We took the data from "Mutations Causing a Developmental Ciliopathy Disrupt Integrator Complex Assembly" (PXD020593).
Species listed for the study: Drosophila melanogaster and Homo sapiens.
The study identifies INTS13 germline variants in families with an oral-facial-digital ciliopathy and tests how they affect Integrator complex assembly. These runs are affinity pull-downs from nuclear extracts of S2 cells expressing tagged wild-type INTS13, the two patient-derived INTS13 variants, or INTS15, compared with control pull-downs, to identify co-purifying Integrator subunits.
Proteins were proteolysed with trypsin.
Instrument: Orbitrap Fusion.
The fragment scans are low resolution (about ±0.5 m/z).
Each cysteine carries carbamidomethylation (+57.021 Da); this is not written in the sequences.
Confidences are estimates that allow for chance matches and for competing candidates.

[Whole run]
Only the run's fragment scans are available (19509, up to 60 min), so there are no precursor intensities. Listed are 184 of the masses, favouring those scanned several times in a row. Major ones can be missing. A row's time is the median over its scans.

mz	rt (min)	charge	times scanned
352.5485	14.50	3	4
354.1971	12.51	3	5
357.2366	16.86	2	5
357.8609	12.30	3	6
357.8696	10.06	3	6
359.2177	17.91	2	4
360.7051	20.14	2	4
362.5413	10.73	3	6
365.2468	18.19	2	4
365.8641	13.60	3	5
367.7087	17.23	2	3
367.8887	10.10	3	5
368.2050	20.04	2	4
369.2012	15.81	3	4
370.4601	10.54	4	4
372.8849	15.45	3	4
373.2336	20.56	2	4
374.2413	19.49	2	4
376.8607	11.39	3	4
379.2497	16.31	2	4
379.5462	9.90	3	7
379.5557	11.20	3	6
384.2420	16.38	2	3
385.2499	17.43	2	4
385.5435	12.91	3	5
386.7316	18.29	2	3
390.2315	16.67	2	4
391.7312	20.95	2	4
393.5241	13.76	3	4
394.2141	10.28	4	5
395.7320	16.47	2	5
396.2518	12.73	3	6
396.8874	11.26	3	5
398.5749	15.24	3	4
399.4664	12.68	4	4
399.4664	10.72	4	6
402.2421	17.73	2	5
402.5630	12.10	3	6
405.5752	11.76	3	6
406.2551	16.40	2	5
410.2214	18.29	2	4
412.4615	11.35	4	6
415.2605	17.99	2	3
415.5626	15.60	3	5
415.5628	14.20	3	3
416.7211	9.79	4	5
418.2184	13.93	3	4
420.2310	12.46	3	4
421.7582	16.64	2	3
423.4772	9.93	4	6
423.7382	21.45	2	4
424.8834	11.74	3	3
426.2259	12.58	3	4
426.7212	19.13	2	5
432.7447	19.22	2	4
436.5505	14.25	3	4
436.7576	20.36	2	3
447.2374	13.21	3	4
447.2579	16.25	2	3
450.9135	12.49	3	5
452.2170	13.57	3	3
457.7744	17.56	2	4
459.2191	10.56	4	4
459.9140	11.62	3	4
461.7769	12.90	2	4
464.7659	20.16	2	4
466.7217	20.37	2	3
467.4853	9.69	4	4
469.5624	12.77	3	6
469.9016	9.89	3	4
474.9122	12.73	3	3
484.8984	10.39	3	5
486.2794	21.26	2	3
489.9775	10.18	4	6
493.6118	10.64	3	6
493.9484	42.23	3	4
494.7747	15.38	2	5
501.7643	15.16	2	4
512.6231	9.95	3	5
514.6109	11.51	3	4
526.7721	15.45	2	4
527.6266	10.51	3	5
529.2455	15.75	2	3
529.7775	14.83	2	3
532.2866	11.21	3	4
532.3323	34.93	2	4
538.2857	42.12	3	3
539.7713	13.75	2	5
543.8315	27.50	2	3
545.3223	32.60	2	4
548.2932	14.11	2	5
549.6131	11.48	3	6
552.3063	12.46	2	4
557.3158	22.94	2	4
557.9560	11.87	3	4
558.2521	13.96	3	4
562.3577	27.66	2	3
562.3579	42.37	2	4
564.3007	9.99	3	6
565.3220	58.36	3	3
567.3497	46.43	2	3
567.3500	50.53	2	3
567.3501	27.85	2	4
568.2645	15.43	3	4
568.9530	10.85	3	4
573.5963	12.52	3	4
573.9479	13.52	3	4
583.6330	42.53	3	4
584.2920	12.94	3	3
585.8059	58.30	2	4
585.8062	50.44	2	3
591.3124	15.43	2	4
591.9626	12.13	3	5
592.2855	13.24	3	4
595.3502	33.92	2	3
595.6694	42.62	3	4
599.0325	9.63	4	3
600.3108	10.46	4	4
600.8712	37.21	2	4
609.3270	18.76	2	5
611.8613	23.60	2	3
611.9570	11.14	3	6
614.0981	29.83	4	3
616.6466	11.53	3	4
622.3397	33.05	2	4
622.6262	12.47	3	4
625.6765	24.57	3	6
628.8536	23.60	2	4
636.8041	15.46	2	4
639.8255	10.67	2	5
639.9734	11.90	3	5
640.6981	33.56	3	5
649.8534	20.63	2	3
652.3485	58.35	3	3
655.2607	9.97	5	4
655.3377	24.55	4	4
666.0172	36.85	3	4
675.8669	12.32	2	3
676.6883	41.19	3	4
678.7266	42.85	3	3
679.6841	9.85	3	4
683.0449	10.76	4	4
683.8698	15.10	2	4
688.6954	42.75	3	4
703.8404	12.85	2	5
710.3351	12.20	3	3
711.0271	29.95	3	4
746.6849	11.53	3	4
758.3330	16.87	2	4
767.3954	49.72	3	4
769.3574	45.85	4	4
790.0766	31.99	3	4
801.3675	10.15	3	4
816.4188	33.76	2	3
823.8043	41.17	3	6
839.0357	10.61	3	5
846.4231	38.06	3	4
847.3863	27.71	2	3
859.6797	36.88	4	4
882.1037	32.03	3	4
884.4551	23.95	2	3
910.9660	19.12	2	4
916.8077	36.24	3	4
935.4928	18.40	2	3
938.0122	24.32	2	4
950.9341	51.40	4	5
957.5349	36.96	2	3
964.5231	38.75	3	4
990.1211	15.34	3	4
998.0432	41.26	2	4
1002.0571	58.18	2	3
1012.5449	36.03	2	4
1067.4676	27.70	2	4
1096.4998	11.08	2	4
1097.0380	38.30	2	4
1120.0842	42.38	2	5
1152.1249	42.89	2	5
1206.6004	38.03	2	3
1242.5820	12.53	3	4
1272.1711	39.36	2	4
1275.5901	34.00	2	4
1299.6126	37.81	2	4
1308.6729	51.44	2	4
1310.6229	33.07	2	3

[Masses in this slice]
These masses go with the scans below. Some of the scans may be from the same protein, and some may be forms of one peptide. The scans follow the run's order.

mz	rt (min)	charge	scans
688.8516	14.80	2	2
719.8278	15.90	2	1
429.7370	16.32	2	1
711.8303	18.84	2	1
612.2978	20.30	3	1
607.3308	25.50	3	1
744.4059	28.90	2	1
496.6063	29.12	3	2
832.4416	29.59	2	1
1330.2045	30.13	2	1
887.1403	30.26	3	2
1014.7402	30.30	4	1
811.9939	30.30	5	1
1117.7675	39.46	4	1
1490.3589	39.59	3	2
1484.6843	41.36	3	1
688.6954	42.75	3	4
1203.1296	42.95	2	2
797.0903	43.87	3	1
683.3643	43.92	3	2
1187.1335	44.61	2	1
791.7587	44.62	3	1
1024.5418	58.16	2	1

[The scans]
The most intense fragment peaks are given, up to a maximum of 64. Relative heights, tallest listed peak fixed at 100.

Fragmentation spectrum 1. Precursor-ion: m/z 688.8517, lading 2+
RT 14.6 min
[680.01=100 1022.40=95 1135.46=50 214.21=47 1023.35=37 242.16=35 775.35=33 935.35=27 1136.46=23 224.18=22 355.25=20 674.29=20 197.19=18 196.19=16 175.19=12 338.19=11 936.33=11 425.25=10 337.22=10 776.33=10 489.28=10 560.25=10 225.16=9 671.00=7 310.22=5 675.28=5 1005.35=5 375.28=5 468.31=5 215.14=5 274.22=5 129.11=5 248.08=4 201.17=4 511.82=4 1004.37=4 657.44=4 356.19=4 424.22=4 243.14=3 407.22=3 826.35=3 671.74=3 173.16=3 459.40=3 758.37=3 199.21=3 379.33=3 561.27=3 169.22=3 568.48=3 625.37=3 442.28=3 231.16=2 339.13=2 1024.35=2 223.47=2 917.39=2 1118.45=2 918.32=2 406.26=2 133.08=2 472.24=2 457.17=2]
Peak assignments: 175.19 y1 +R | 274.22 y2 +V | 375.28 y3 +T | 489.28 y4 +N | 560.25 y5 +A | 674.29 y6 +N | 775.35 y7 +T | 935.35 y8 +C | 468.31 y8(2+) | 1022.40 y9 +S | 511.82 y9(2+) | 1135.46 y10 +I | 242.16 b2 +QL | 355.25 b3 +I | 442.28 b4 +S | 472.24 y4-17 | 758.37 y7-17 | 917.39 y8-18 | 1004.37 y9-18 | 1005.35 y9-17 | 1118.45 y10-17 | 224.18 b2-18 | 337.22 b3-18 | 338.19 b3-17 | 424.22 b4-18 | 425.25 b4-17 | 214.21 a2 | 680.01 precursor-18(2+) | 356.19 b3+i | 561.27 y5+i | 776.33 y7+i | 936.33 y8+i | 1023.35 y9+i | 1136.46 y10+i
Match: QLISCTNANTVR
Match probability: 0.99

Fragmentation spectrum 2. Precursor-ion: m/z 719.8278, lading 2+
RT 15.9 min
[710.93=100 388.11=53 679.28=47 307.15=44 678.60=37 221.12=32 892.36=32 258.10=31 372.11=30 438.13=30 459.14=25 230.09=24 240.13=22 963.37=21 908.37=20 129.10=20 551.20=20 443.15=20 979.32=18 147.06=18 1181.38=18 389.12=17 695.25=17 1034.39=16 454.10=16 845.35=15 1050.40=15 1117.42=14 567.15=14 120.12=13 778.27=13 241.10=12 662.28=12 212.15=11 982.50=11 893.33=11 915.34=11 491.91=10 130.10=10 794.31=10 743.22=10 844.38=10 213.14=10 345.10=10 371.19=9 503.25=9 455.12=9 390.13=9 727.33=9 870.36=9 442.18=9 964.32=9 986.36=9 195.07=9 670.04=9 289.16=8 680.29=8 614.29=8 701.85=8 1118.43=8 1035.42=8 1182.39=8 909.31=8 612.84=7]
Peak assignments: 147.06 y1 +K | 307.15 y2 +C | 454.10 y3 +M(+15.99) | 567.15 y4 +L | 695.25 y5 +Q | 794.31 y6 +V | 908.37 y7 +N | 979.32 y8 +A | 1050.40 y9 +A | 1181.38 y10 +M | 258.10 b2 +QE | 389.12 b3 +M | 129.10 y1-18 | 289.16 y2-18 | 240.13 b2-18 | 372.11 b3-17 | 442.18 b4-18 | 443.15 b4-17 | 727.33 b7-17 | 230.09 a2 | 503.25 a5 | 844.38 a8 | 710.93 precursor-18(2+) | 909.31 y7+i | 1182.39 y10+i
Match: QEMAANVQLM(+15.99)CK
Match probability: 0.98

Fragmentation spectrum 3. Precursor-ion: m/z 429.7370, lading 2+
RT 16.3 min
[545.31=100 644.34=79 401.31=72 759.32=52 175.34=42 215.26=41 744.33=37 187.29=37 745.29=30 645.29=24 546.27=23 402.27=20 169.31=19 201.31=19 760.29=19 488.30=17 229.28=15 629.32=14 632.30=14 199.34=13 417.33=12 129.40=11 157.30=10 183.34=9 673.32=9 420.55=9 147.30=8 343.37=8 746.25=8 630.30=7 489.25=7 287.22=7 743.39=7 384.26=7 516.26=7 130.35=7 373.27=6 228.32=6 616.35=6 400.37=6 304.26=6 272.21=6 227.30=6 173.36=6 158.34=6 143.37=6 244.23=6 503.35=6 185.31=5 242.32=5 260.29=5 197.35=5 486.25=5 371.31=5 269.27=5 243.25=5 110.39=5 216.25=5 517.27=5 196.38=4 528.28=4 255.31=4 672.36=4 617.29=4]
Peak assignments: 175.34 y1 +R | 304.26 y2 +E | 417.33 y3 +L | 488.30 y4 +A | 545.31 y5 +G | 644.34 y6 +V | 759.32 y7 +D | 215.26 b2 +VD | 287.22 y2-17 | 528.28 y5-17 | 187.29 a2 | 420.55 precursor-18(2+) | 489.25 y4+i | 546.27 y5+i | 645.29 y6+i | 760.29 y7+i
Match: VDVGALER
Match probability: 0.99

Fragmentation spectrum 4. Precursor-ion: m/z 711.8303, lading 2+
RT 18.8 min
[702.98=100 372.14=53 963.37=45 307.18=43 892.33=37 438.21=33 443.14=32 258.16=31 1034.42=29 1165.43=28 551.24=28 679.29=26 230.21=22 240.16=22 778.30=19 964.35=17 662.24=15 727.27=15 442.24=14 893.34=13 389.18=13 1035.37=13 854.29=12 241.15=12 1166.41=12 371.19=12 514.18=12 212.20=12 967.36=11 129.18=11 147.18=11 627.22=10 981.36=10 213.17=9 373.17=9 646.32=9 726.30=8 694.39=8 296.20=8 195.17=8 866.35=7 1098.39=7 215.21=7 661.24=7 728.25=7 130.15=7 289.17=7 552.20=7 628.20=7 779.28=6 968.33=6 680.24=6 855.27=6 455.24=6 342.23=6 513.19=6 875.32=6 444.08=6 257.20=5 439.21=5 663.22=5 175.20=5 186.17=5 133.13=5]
Compared with scan 2, this peptide measures about 16.00 Da lighter. The peaks in common include that scan's b2, b3, y1 and y2. Shifted by that mass: that scan's y3 to 438.21, y4 to 551.24, y5 to 679.29, y6 to 778.30, y7 to 892.33.
Peak assignments: 147.18 y1 +K | 307.18 y2 +C | 438.21 y3 +M | 551.24 y4 +L | 679.29 y5 +Q | 778.30 y6 +V | 892.33 y7 +N | 963.37 y8 +A | 1034.42 y9 +A | 1165.43 y10 +M | 258.16 b2 +QE | 389.18 b3 +M | 129.18 y1-18 | 289.17 y2-18 | 661.24 y5-18 | 662.24 y5-17 | 875.32 y7-17 | 240.16 b2-18 | 371.19 b3-18 | 372.14 b3-17 | 442.24 b4-18 | 443.14 b4-17 | 513.19 b5-18 | 514.18 b5-17 | 627.22 b6-18 | 726.30 b7-18 | 727.27 b7-17 | 854.29 b8-18 | 967.36 b9-18 | 1098.39 b10-18 | 230.21 a2 | 702.98 precursor-18(2+) | 373.17 b3-17+i | 439.21 y3+i | 444.08 b4-17+i | 552.20 y4+i | 663.22 y5-17+i | 680.24 y5+i | 728.25 b7-17+i | 779.28 y6+i | 893.34 y7+i | 964.35 y8+i | 1035.37 y9+i | 1166.41 y10+i
Match: QEMAANVQLMCK
Match probability: 0.99

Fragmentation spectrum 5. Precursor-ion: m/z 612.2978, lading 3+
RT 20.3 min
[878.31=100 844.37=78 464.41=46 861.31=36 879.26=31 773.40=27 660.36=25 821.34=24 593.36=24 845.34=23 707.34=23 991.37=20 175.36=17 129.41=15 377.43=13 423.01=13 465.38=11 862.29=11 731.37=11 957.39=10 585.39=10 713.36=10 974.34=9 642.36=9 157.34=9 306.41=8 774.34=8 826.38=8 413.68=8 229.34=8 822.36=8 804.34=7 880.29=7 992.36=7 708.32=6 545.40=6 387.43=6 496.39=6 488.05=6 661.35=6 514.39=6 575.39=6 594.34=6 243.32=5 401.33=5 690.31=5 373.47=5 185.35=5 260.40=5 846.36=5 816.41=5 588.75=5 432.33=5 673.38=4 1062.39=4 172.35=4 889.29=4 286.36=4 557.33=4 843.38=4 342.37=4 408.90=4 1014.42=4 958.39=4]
Peak assignments: 175.36 y1 +R | 306.41 y2 +M | 377.43 y3 +A | 464.41 y4 +S | 593.36 y5 +E | 707.34 y6 +N | 821.34 y7 +N | 878.31 y8 +G | 991.37 y9 +I | 496.39 y9(2+) | 1062.39 y10 +A | 432.33 b4 | 545.40 b5 +L | 660.36 b6 +D | 773.40 b7 +L | 844.37 b8 +A | 423.01 b8(2+) | 957.39 b9 +I | 1014.42 b10 +G | 690.31 y6-17 | 804.34 y7-17 | 642.36 b6-18 | 465.38 y4+i | 594.34 y5+i | 661.35 b6+i | 708.32 y6+i | 774.34 b7+i | 822.36 y7+i | 845.34 b8+i | 879.26 y8+i | 958.39 b9+i | 992.36 y9+i
Match: MKGDLDLAIGNNESAMR
Match probability: 0.99

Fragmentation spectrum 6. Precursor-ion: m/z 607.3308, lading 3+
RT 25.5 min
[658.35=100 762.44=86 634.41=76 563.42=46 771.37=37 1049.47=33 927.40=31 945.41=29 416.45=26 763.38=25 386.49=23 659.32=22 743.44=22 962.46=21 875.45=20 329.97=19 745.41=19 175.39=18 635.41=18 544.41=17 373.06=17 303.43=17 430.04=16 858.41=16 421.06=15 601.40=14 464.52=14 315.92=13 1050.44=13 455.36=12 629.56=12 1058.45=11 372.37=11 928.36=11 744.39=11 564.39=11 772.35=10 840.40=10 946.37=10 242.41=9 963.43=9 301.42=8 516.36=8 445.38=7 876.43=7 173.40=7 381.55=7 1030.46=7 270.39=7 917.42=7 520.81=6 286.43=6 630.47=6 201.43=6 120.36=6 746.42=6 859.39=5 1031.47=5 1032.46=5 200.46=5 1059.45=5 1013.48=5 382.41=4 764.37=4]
Peak assignments: 303.43 y2 +QR | 416.45 y3 +L | 563.42 y4 +F | 634.41 y5 +A | 762.44 y6 +Q | 875.45 y7 +L | 962.46 y8 +S | 1049.47 y9 +S | 445.38 b5 | 544.41 b6 +V | 658.35 b8 +GG | 329.97 b8(2+) | 771.37 b9 +I | 386.49 b9(2+) | 858.41 b10 +S | 430.04 b10(2+) | 945.41 b11 +S | 1058.45 b12 +L | 629.56 b14(2+) +QA | 745.41 y6-17 | 840.40 b10-18 | 927.40 b11-18 | 520.81 b12-18(2+) | 301.42 b7(2+) or b3 | 564.39 y4+i | 635.41 y5+i | 659.32 b8+i | 746.42 y6-17+i | 763.38 y6+i | 772.35 b9+i | 859.39 b10+i | 876.43 y7+i | 928.36 b11-18+i | 946.37 b11+i | 963.43 y8+i | 1050.44 y9+i | 1059.45 b12+i
Match: RGSSGVGGISSLQAFLQR
Match probability: 0.99

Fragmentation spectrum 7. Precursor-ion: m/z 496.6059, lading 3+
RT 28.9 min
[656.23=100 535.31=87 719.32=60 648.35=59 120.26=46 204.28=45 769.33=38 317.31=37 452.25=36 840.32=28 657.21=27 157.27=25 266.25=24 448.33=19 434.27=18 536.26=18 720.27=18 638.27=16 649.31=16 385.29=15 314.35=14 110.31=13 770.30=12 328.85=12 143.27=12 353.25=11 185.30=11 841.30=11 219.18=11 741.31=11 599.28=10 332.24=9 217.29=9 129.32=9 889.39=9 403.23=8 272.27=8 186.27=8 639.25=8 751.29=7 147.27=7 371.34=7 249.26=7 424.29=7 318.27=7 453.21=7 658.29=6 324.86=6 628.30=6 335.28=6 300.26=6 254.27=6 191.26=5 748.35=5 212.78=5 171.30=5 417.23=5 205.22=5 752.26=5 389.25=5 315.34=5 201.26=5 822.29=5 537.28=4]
Peak assignments: 147.27 y1 +K | 204.28 y2 +G | 317.31 y3 +I | 448.33 y4 +M | 535.31 y5 +S | 648.35 y6 +I | 324.86 y6(2+) | 719.32 y7 +A | 889.39 y9 +GL | 266.25 b2 +HQ | 353.25 b3 +S | 452.25 b4 +V | 599.28 b5 +F | 656.23 b6 +G | 328.85 b6(2+) | 769.33 b7 +L | 385.29 b7(2+) | 840.32 b8 +A | 434.27 b4-18 | 638.27 b6-18 | 424.29 a4 | 120.26 imm(F) | 453.21 b4+i | 536.26 y5+i | 649.31 y6+i | 657.21 b6+i | 720.27 y7+i | 770.30 b7+i | 841.30 b8+i
Match: HQSVFGLAISMIGK
Match probability: 0.99

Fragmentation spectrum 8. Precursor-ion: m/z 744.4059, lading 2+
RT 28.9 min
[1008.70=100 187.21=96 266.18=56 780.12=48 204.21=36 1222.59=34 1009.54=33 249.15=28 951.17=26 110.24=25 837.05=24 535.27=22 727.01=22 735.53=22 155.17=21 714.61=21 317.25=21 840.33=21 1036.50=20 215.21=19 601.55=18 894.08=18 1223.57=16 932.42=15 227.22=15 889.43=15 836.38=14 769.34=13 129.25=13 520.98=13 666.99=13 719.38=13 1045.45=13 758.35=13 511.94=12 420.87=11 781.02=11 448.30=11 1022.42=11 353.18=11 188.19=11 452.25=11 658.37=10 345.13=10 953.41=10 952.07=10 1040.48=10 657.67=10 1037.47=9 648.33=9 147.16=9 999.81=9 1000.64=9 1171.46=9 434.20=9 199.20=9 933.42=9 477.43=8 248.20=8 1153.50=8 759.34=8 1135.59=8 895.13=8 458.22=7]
Same neutral mass as scan 7, at another charge and at about the same time. Recurring here: that scan's y1, y2, y3, y4, y5, y6, y7 and y9.
Peak assignments: 147.16 y1 +K | 204.21 y2 +G | 317.25 y3 +I | 448.30 y4 +M | 535.27 y5 +S | 648.33 y6 +I | 719.38 y7 +A | 889.43 y9 +GL | 1036.50 y10 +F | 1135.59 y11 +V | 1222.59 y12 +S | 266.18 b2 +HQ | 353.18 b3 +S | 452.25 b4 +V | 769.34 b7 +FGL | 840.33 b8 +A | 420.87 b8(2+) | 953.41 b9 +I | 477.43 b9(2+) | 1040.48 b10 +S | 1171.46 b11 +M | 248.20 b2-18 | 249.15 b2-17 | 434.20 b4-18 | 1022.42 b10-18 | 1153.50 b11-18 | 735.53 precursor-18(2+) | 1037.47 y10+i | 1223.57 y12+i
Match: HQSVFGLAISMIGK
Match probability: 0.99

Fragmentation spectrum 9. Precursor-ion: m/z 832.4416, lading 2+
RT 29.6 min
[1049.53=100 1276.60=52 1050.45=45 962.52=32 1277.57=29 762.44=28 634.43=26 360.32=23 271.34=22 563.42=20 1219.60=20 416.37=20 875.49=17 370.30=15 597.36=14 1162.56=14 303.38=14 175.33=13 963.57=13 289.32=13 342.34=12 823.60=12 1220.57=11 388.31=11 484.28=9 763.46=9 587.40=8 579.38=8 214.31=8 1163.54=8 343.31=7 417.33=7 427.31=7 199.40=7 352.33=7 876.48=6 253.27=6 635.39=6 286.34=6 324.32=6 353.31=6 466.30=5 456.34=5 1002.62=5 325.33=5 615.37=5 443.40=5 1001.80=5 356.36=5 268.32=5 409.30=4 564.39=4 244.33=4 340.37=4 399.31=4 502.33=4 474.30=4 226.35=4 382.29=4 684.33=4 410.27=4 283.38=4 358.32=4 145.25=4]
Against scan 6, this peptide measures about 156.10 Da lighter. The peaks in common include scan 6's y2, y3, y4, y5, y6, y7, y8 and y9. Moved by the same mass: that scan's b5 to 289.32 (b4 here), b6 to 388.31 (b5 here), b8 to 502.33 (b7 here), b9 to 615.37 (b8 here).
Peak assignments: 175.33 y1 +R | 303.38 y2 +Q | 416.37 y3 +L | 563.42 y4 +F | 634.43 y5 +A | 762.44 y6 +Q | 875.49 y7 +L | 962.52 y8 +S | 1049.53 y9 +S | 1162.56 y10 +I | 1219.60 y11 +G | 1276.60 y12 +G | 145.25 b2 +GS | 289.32 b4 +SG | 388.31 b5 +V | 502.33 b7 +GG | 615.37 b8 +I | 399.31 y3-17 | 214.31 b3-18 | 271.34 b4-18 | 370.30 b5-18 | 427.31 b6-18 | 484.28 b7-18 | 597.36 b8-18 | 684.33 b9-18 | 360.32 a5 | 474.30 a7 | 587.40 a8 | 1002.62 a12 | 823.60 precursor-18(2+) | 564.39 y4+i | 635.39 y5+i | 763.46 y6+i | 876.48 y7+i | 963.57 y8+i | 1050.45 y9+i | 1163.54 y10+i | 1220.57 y11+i | 1277.57 y12+i
Match: GSSGVGGISSLQAFLQR
Match probability: 0.99

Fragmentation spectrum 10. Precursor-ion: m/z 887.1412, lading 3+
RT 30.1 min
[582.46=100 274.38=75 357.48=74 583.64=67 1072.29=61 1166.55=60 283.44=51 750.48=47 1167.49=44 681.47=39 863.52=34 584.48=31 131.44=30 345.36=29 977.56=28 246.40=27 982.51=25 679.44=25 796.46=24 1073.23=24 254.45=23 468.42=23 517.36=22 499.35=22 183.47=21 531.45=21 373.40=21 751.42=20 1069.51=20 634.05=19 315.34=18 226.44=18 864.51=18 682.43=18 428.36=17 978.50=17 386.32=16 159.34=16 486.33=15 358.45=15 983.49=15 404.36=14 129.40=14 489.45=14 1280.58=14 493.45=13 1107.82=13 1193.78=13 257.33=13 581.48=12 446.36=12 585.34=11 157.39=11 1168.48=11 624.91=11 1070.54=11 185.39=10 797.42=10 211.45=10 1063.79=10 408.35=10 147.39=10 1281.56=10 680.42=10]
Peak assignments: 147.39 y1 +K | 357.48 y3 +PL | 582.46 y5 +PQ | 681.47 y6 +V | 982.51 y8 +WD | 1069.51 y9 +S | 1166.55 y10 +P | 1280.58 y11 +N | 1072.29 y19(2+) | 1107.82 y20(2+) +A | 1193.78 y22(2+) +AT | 274.38 b2 +LC | 345.36 b3 +A | 446.36 b4 +T | 517.36 b5 +A | 634.05 b12(2+) | 468.42 y4-17 | 428.36 b4-18 | 499.35 b5-18 | 624.91 b12-18(2+) | 159.34 imm(W) | 358.45 y3+i | 682.43 y6+i | 983.49 y8+i | 1070.54 y9+i | 1167.49 y10+i | 1281.56 y11+i
Match: LCATAPGKPLWAINPSWDVPQPLK
Match probability: 0.99

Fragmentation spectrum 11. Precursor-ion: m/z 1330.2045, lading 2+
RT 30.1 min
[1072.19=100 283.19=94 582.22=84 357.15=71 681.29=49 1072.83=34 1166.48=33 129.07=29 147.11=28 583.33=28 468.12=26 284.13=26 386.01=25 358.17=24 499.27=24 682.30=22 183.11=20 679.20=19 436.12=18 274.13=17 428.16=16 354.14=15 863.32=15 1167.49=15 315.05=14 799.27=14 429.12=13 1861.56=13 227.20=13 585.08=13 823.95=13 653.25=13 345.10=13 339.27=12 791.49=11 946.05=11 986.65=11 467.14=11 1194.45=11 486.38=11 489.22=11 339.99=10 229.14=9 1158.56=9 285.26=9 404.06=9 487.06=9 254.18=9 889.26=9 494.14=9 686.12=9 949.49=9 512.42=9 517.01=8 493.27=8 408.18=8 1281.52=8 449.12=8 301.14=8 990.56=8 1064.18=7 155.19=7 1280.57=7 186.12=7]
Same neutral mass as scan 10, at another charge and at about the same time. The peaks in common include scan 10's b5, y1, y3, y5, y6, y10, y11 and y19(2+).
Peak assignments: 147.11 y1 +K | 357.15 y3 +PL | 582.22 y5 +PQ | 681.29 y6 +V | 1166.48 y10 | 1280.57 y11 +N | 1072.19 y19(2+) | 1158.56 y21(2+) +TA | 274.13 b2 +LC | 345.10 b3 +A | 517.01 b5 +TA | 799.27 b8 +PGK | 129.07 y1-18 | 467.14 y4-18 | 468.12 y4-17 | 428.16 b4-18 | 499.27 b5-18 | 653.25 b7-18 | 489.22 a5 | 358.17 y3+i | 583.33 y5+i | 682.30 y6+i
Match: LCATAPGKPLWAINPSWDVPQPLK
Match probability: 0.90

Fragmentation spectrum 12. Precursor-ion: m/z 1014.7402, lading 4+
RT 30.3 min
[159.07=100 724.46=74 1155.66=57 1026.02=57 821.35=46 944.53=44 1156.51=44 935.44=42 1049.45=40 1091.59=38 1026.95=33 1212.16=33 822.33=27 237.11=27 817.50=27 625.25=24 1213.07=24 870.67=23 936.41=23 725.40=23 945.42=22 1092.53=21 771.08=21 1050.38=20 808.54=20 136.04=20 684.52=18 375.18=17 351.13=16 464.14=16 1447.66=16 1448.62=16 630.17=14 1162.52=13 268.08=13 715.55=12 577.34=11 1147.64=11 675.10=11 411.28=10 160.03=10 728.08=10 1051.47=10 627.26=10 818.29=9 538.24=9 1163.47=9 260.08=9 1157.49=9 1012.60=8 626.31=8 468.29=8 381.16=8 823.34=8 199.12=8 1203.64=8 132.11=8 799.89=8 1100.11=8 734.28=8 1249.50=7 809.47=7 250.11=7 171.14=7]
Peak assignments: 375.18 y3 +SLR | 538.24 y4 +Y | 625.25 y5 +S | 821.35 y7 +PV | 1049.45 y9 +NN | 1162.52 y10 +I | 1249.50 y11 +S | 1447.66 y13 +PT | 817.50 y14(2+) +W | 237.11 b2 +VH | 351.13 b3 +N | 464.14 b4 +I | 577.34 b5 +L | 799.89 b14(2+) | 944.53 b16(2+) +CE | 1026.02 b17(2+) +Y | 684.52 b17(3+) | 1091.59 b18(2+) +M | 728.08 b18(3+) | 1155.66 b19(2+) +Q | 1212.16 b20(2+) +L | 870.67 b21(3+) +W | 468.29 b8(2+) or y8(2+) | 724.46 y6 or y13(2+) | 808.54 b20(3+) or y14-18(2+) | 935.44 y8 or b8 | 136.04 imm(Y) | 159.07 imm(W) | 626.31 y5+i | 822.33 y7+i | 1050.38 y9+i | 1163.47 y10+i | 1448.62 y13+i
Match: VHNILKDDPNHDLSCEYMQLWPTSINNPVSYSLR
Match probability: 0.99

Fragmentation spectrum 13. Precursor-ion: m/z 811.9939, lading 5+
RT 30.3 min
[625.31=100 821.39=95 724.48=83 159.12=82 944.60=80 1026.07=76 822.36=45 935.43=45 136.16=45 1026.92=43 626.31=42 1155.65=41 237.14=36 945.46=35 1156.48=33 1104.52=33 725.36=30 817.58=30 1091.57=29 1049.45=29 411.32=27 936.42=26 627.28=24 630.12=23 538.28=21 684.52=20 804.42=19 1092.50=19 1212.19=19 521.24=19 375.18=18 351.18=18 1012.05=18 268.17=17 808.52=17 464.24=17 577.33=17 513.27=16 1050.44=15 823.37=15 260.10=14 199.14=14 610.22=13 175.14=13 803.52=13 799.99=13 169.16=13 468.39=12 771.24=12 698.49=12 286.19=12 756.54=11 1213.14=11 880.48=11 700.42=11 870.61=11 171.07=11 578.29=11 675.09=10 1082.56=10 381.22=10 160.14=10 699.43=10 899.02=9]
The same neutral mass as scan 12, in a different charge state and at about the same time. The peaks in common include scan 12's b19(2+), b20(2+), y3, y4, y5, y7, y9 and y14(2+).
Peak assignments: 175.14 y1 +R | 375.18 y3 +SL | 538.28 y4 +Y | 625.31 y5 +S | 821.39 y7 +PV | 1049.45 y9 +NN | 817.58 y14(2+) | 237.14 b2 +VH | 351.18 b3 +N | 464.24 b4 +I | 577.33 b5 +L | 756.54 b13(2+) | 799.99 b14(2+) +S | 944.60 b16(2+) +CE | 1026.07 b17(2+) +Y | 1091.57 b18(2+) +M | 1155.65 b19(2+) +Q | 1212.19 b20(2+) +L | 521.24 y4-17 | 804.42 y7-17 | 1082.56 b18-18(2+) | 468.39 b8(2+) or y8(2+) | 724.48 y6 or y13(2+) | 935.43 y8 or b8 | 136.16 imm(Y) | 159.12 imm(W) | 626.31 y5+i | 822.36 y7+i | 1050.44 y9+i
Match: VHNILKDDPNHDLSCEYMQLWPTSINNPVSYSLR
Match probability: 0.99

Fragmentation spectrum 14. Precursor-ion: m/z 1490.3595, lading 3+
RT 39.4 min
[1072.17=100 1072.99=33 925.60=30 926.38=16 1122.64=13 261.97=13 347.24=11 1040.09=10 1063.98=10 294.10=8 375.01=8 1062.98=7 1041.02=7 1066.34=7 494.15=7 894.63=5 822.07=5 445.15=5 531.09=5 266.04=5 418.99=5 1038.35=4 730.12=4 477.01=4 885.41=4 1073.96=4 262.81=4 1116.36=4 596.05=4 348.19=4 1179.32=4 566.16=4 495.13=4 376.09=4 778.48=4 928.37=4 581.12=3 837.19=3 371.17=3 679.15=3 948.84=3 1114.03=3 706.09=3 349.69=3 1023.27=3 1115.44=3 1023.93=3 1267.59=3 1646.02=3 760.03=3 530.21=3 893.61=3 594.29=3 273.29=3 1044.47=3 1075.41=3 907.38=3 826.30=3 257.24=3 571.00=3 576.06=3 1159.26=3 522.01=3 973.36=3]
Peak assignments: 371.17 y3 +HSK | 531.09 y4 +C | 266.04 y4(2+) | 1066.34 y8 | 1179.32 y9 +L | 826.30 y14(2+) | 925.60 y16(2+) +PT | 1072.17 y19(2+) +PPV | 1122.64 y20(2+) +T | 261.97 b3 +GFG | 375.01 b4 +L | 522.01 b5 +F | 347.24 a4
Match: GFGLFSSDELQDIDEQMLQATPPVPTNSLASLSDWM(+15.99)CHSK at M+1
Match probability: 0.85

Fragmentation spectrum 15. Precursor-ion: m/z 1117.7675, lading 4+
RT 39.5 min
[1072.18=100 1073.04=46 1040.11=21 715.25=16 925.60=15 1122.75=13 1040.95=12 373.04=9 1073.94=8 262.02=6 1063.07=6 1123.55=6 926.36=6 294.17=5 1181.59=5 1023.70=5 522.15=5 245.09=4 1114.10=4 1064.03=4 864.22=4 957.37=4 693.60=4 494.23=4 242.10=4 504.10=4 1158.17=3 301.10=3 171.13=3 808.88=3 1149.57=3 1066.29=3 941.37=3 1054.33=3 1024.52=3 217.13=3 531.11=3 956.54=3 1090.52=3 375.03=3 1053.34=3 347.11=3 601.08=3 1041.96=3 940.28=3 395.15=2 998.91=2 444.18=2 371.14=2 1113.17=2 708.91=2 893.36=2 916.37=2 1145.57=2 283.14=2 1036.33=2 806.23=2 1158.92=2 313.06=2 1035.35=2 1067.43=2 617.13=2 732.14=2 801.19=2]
Peak assignments: 371.14 y3 +HSK | 531.11 y4 +C | 864.22 y6 +WM(+15.99) | 1066.29 y8 +SD | 925.60 y16(2+) | 1072.18 y19(2+) +PPV | 1122.75 y20(2+) +T | 1158.17 y21(2+) +A | 262.02 b3 +GFG | 375.03 b4 +L | 522.15 b5 +F | 940.28 b9 | 1053.34 b10 +L | 1181.59 b11 +Q | 504.10 b5-18 | 1067.43 y8+i
Match: GFGLFSSDELQDIDEQMLQATPPVPTNSLASLSDWM(+15.99)CHSK
Match probability: 0.90

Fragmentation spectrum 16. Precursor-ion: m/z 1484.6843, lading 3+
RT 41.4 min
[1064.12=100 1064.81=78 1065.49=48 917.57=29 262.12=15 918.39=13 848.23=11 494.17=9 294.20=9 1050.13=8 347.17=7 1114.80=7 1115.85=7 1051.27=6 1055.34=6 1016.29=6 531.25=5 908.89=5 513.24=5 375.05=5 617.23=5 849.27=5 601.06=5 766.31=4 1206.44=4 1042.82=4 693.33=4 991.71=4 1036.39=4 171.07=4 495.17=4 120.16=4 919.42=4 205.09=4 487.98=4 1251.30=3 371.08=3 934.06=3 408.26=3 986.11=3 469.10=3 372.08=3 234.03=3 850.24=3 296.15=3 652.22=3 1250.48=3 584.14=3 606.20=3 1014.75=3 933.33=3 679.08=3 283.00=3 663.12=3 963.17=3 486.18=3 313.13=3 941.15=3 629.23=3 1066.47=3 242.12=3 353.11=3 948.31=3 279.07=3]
Compared with scan 15, this peptide measures about 16.01 Da lighter. Shared peaks include that scan's b3, b4, y3 and y4. Moved by the same mass, divided by the ion's charge: scan 15's y6 to 848.23, y16(2+) to 917.57, y19(2+) to 1064.12.
Peak assignments: 371.08 y3 +HSK | 531.25 y4 +C | 848.23 y6 +WM | 963.17 y7 +D | 1250.48 y10 +SLS | 917.57 y16(2+) | 1064.12 y19(2+) +PPV | 205.09 b2 +GF | 262.12 b3 +G | 375.05 b4 +L | 353.11 y3-18 | 494.17 a5 | 849.27 y6+i
Match: GFGLFSSDELQDIDEQMLQATPPVPTNSLASLSDWMCHSK
Match probability: 0.90

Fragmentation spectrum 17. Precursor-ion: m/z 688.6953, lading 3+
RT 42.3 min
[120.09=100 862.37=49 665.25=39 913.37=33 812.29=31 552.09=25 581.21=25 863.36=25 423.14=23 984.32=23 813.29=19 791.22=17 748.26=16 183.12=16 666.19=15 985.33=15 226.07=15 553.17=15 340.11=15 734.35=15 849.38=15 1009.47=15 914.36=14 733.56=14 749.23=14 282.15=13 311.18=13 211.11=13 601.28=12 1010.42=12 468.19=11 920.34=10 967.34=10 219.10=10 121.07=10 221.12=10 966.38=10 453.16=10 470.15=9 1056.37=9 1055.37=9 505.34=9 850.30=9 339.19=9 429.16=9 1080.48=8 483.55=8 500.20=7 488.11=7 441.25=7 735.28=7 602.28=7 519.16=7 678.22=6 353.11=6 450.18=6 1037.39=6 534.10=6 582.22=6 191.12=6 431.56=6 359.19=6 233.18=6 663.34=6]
Peak assignments: 423.14 y3 +M(+15.99)EK | 552.09 y4 +E | 665.25 y5 +I | 812.29 y6 +F | 913.37 y7 +T | 984.32 y8 +A | 1055.37 y9 +A | 920.34 y16(2+) | 226.07 b3 +AGP | 339.19 b4 +L | 468.19 b5 +E | 581.21 b6 +L | 678.22 b7 +P | 791.22 b8 +L | 862.37 b9 +A | 431.56 b9(2+) | 1009.47 b10 +F | 505.34 b10(2+) | 1080.48 b11 +A | 534.10 y4-18 | 966.38 y8-18 | 967.34 y8-17 | 1037.39 y9-18 | 519.16 y9-18(2+) | 450.18 b5-18 | 120.09 imm(F) | 582.22 b6+i | 666.19 y5+i | 813.29 y6+i | 914.36 y7+i | 985.33 y8+i | 1010.42 b10+i
Match: AGPLELPLAFAATFIEM(+15.99)EK
Match probability: 0.99

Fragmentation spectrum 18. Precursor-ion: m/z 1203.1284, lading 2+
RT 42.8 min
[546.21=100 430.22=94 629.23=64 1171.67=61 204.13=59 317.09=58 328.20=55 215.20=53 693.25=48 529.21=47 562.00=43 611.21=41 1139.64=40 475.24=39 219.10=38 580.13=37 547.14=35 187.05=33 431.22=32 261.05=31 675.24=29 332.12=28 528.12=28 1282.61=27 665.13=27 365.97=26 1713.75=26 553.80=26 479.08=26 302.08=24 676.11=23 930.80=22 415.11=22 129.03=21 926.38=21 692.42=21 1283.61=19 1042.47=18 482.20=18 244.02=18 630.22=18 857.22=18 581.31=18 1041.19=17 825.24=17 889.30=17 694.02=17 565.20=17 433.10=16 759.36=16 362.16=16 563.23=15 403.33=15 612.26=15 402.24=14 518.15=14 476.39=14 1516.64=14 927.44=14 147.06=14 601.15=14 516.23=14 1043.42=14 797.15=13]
Peak assignments: 147.06 y1 +K | 204.13 y2 +G | 317.09 y3 +L | 430.22 y4 +L | 529.21 y5 +V | 692.42 y6 +Y | 926.38 y8 +FS | 1282.61 y11 +LQD | 1516.64 y13 +SF | 857.22 y15(2+) +PV | 930.80 y16(2+) +M(+15.99) | 215.20 b2 +TL | 328.20 b3 +I | 475.24 b4 +M(+15.99) | 546.21 b5 +A | 693.25 b6 +M(+15.99) | 889.30 b8 +PV | 1713.75 b15 | 129.03 y1-18 | 528.12 b5-18 | 187.05 a2 | 518.15 a5 | 665.13 a6 | 675.24 b6-18 or y6-17 | 431.22 y4+i | 476.39 b4+i | 547.14 b5+i | 927.44 y8+i | 1283.61 y11+i
Match: TLIM(+15.99)AM(+15.99)PVSFLQDFSYVLLGK
Match probability: 0.99

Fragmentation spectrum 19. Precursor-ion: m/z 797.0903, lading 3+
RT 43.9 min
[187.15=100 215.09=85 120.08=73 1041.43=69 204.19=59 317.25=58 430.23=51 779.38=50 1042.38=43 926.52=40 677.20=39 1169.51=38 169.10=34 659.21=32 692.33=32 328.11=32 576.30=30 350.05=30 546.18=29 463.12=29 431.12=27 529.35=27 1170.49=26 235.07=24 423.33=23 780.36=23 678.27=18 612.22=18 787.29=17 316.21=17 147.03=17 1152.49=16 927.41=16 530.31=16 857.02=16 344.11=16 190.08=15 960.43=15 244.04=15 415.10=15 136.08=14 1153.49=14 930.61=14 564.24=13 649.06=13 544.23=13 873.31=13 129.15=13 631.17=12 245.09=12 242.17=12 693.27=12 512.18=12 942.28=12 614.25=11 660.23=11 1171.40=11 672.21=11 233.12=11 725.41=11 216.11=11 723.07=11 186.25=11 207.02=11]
Relative to scan 18, the neutral mass is about 15.99 Da lighter. Recurring here: that scan's y2, y3, y4, y5, y6, y8, y15(2+) and y16(2+). Shifted by that mass: scan 18's b6 to 677.20, b8 to 873.31.
Peak assignments: 147.03 y1 +K | 204.19 y2 +G | 317.25 y3 +L | 430.23 y4 +L | 529.35 y5 +V | 692.33 y6 +Y | 779.38 y7 +S | 926.52 y8 +F | 1041.43 y9 +D | 1169.51 y10 +Q | 857.02 y15(2+) | 930.61 y16(2+) +M(+15.99) | 215.09 b2 +TL | 328.11 b3 +I | 677.20 b6 +MAM(+15.99) | 873.31 b8 +PV | 960.43 b9 +S | 1152.49 y10-17 | 659.21 b6-18 | 187.15 a2 | 512.18 b5-18 or y5-17 | 120.08 imm(F) | 136.08 imm(Y) | 660.23 b6-18+i | 678.27 b6+i | 693.27 y6+i | 780.36 y7+i | 927.41 y8+i | 1042.38 y9+i | 1153.49 y10-17+i | 1170.49 y10+i
Match: TLIMAM(+15.99)PVSFLQDFSYVLLGK
Match probability: 0.85
Runners-up: TLIM(+15.99)AMPVSFLQDFSYVLLGK (prob. 0.15)
The site of the modification is ambiguous.

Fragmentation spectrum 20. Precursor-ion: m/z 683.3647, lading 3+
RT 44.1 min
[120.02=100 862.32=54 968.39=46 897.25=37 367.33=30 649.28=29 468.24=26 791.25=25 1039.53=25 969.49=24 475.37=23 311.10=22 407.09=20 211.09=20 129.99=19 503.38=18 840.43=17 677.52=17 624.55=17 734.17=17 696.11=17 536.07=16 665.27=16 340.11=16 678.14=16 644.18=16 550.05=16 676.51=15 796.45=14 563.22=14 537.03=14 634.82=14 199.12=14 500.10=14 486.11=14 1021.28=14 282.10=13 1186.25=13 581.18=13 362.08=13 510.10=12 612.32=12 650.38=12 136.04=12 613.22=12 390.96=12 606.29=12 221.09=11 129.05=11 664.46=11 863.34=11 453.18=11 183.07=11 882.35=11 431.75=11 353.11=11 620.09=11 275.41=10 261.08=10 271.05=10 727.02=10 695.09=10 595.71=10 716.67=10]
Relative to scan 17, the neutral mass is about 15.99 Da lighter. Recurring here: scan 17's b5, b6, b7, b9 and b9(2+). Moved by the same mass: scan 17's y3 to 407.09, y4 to 536.07, y5 to 649.28, y6 to 796.45, y7 to 897.25.
Peak assignments: 407.09 y3 +MEK | 536.07 y4 +E | 649.28 y5 +I | 796.45 y6 +F | 897.25 y7 +T | 968.39 y8 +A | 1039.53 y9 +A | 734.17 y13(2+) | 468.24 b5 | 581.18 b6 +L | 678.14 b7 +P | 862.32 b9 +LA | 431.75 b9(2+) | 129.99 y1-17 | 563.22 b6-18 | 129.05 b2 or y1-18 | 791.25 b8 or y14(2+) | 120.02 imm(F) | 650.38 y5+i | 863.34 b9+i | 969.49 y8+i
Match: AGPLELPLAFAATFIEMEK
Match probability: 0.99

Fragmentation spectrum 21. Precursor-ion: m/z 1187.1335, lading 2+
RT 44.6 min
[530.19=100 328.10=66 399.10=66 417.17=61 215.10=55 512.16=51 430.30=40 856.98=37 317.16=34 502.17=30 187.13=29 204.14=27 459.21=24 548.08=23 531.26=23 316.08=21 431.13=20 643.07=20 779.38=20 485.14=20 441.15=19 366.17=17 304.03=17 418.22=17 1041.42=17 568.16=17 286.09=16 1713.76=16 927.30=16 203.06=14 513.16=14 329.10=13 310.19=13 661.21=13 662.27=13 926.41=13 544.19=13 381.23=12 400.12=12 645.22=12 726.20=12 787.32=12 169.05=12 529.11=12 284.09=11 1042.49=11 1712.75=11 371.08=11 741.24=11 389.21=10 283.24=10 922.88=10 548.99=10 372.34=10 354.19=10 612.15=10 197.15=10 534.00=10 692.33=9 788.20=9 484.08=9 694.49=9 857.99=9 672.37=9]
Compared with scan 19, this peptide measures about 16.00 Da lighter. Shared peaks include scan 19's y2, y3, y4, y5, y6, y7, y9 and y15(2+). Shifted by that mass: scan 19's b6 to 661.21.
Peak assignments: 204.14 y2 +GK | 317.16 y3 +L | 430.30 y4 +L | 529.11 y5 +V | 692.33 y6 +Y | 779.38 y7 +S | 1041.42 y9 +DF | 1712.75 y15 | 856.98 y15(2+) | 215.10 b2 +TL | 328.10 b3 +I | 459.21 b4 +M | 530.19 b5 +A | 661.21 b6 +M | 197.15 b2-18 | 310.19 b3-18 | 441.15 b4-18 | 512.16 b5-18 | 643.07 b6-18 | 187.13 a2 | 502.17 a5 | 926.41 y8 or b9-18 | 513.16 b5-18+i | 531.26 b5+i | 1042.49 y9+i
Match: TLIMAMPVSFLQDFSYVLLGK
Match probability: 0.99

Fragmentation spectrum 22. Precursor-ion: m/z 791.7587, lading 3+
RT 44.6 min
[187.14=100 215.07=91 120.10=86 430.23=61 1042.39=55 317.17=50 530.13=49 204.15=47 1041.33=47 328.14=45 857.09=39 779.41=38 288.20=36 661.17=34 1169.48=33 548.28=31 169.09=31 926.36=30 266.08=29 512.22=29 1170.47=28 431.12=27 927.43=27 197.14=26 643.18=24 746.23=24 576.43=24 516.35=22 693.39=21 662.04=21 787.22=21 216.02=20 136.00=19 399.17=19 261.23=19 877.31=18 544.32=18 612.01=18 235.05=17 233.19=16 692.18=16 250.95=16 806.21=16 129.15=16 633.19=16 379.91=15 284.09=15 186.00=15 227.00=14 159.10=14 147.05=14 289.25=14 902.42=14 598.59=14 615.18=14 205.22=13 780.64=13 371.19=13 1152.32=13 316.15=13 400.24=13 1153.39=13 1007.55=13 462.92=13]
The same neutral mass as scan 21, in a different charge state and at about the same time. The peaks in common include that scan's b6, y2, y3, y4, y6, y7, y9 and y15(2+).
Peak assignments: 147.05 y1 +K | 204.15 y2 +G | 317.17 y3 +L | 159.10 y3(2+) | 430.23 y4 +L | 692.18 y6 +YV | 779.41 y7 +S | 926.36 y8 +F | 1041.33 y9 +D | 1169.48 y10 +Q | 857.09 y15(2+) | 215.07 b2 +TL | 328.14 b3 +I | 530.13 b5 +MA | 661.17 b6 +M | 186.00 y2-18 | 643.18 b6-18 | 187.14 a2 | 512.22 b5-18 or y5-17 | 120.10 imm(F) | 136.00 imm(Y) | 1170.47 y10+i
Match: TLIMAMPVSFLQDFSYVLLGK
Match probability: 0.99

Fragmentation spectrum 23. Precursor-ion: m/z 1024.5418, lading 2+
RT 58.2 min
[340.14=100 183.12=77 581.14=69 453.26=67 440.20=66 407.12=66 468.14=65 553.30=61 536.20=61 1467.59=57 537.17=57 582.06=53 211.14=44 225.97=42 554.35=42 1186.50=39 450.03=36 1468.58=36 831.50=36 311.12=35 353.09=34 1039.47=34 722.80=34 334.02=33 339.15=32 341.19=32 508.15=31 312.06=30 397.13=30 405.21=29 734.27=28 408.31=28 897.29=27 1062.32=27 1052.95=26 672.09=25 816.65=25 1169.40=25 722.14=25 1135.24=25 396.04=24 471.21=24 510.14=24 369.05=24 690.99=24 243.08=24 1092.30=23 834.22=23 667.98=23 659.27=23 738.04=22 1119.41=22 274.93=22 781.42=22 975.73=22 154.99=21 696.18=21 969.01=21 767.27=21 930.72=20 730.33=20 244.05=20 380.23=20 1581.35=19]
Same neutral mass as scan 20, in a different charge state, but 14 min later. Recurring here: that scan's b5, b6, y3, y4, y7, y9 and y13(2+).
Peak assignments: 407.12 y3 +MEK | 536.20 y4 +E | 897.29 y7 +TFI | 1039.47 y9 +AA | 1186.50 y10 +F | 1467.59 y13 +PLA | 734.27 y13(2+) | 225.97 b3 +AGP | 339.15 b4 +L | 468.14 b5 +E | 581.14 b6 +L | 1169.40 y10-17 | 311.12 a4 | 440.20 a5 | 553.30 a6 | 1468.58 y13+i
Match: AGPLELPLAFAATFIEMEK
Match probability: 0.99

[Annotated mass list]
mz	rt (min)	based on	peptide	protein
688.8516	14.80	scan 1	QLISCTNANTVR	IntS8
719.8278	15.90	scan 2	QEMAANVQLM(+15.99)CK	IntS8
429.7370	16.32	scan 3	VDVGALER	IntS8
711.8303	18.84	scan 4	QEMAANVQLMCK	IntS8
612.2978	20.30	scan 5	MKGDLDLAIGNNESAMR	IntS8
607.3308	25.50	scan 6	RGSSGVGGISSLQAFLQR	IntS8
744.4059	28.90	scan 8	HQSVFGLAISMIGK	IntS8
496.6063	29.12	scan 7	HQSVFGLAISMIGK	IntS8
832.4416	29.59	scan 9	GSSGVGGISSLQAFLQR	IntS8
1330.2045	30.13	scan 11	LCATAPGKPLWAINPSWDVPQPLK	IntS8
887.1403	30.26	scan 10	LCATAPGKPLWAINPSWDVPQPLK	IntS8
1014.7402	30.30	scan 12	VHNILKDDPNHDLSCEYMQLWPTSINNPVSYSLR	IntS8
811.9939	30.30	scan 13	VHNILKDDPNHDLSCEYMQLWPTSINNPVSYSLR	IntS8
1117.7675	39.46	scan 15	GFGLFSSDELQDIDEQMLQATPPVPTNSLASLSDWM(+15.99)CHSK	IntS8
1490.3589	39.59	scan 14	GFGLFSSDELQDIDEQMLQATPPVPTNSLASLSDWM(+15.99)CHSK at M+1	IntS8
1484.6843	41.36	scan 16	GFGLFSSDELQDIDEQMLQATPPVPTNSLASLSDWMCHSK	IntS8
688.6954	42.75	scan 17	AGPLELPLAFAATFIEM(+15.99)EK	IntS8
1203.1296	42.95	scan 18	TLIM(+15.99)AM(+15.99)PVSFLQDFSYVLLGK	IntS8
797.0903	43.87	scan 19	TLIMAM(+15.99)PVSFLQDFSYVLLGK (site uncertain)	IntS8
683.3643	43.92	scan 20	AGPLELPLAFAATFIEMEK	IntS8
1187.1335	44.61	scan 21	TLIMAMPVSFLQDFSYVLLGK	IntS8
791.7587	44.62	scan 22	TLIMAMPVSFLQDFSYVLLGK	IntS8
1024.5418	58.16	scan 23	AGPLELPLAFAATFIEMEK	IntS8

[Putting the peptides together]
- Scans 1, 2, 3, 4, 5, 6, 7, 8, 9, 10, 11, 12, 13, 14, 15, 16, 17, 18, 19, 20, 21, 22 and 23: 12 peptides of Integrator complex subunit 8 (IntS8, A1ZAK1, Drosophila melanogaster). These scans cover residues 486-525, 529-548, 554-598, 625-636, 711-729, 754-771, 774-821 and 847-863 of its 1007 residues.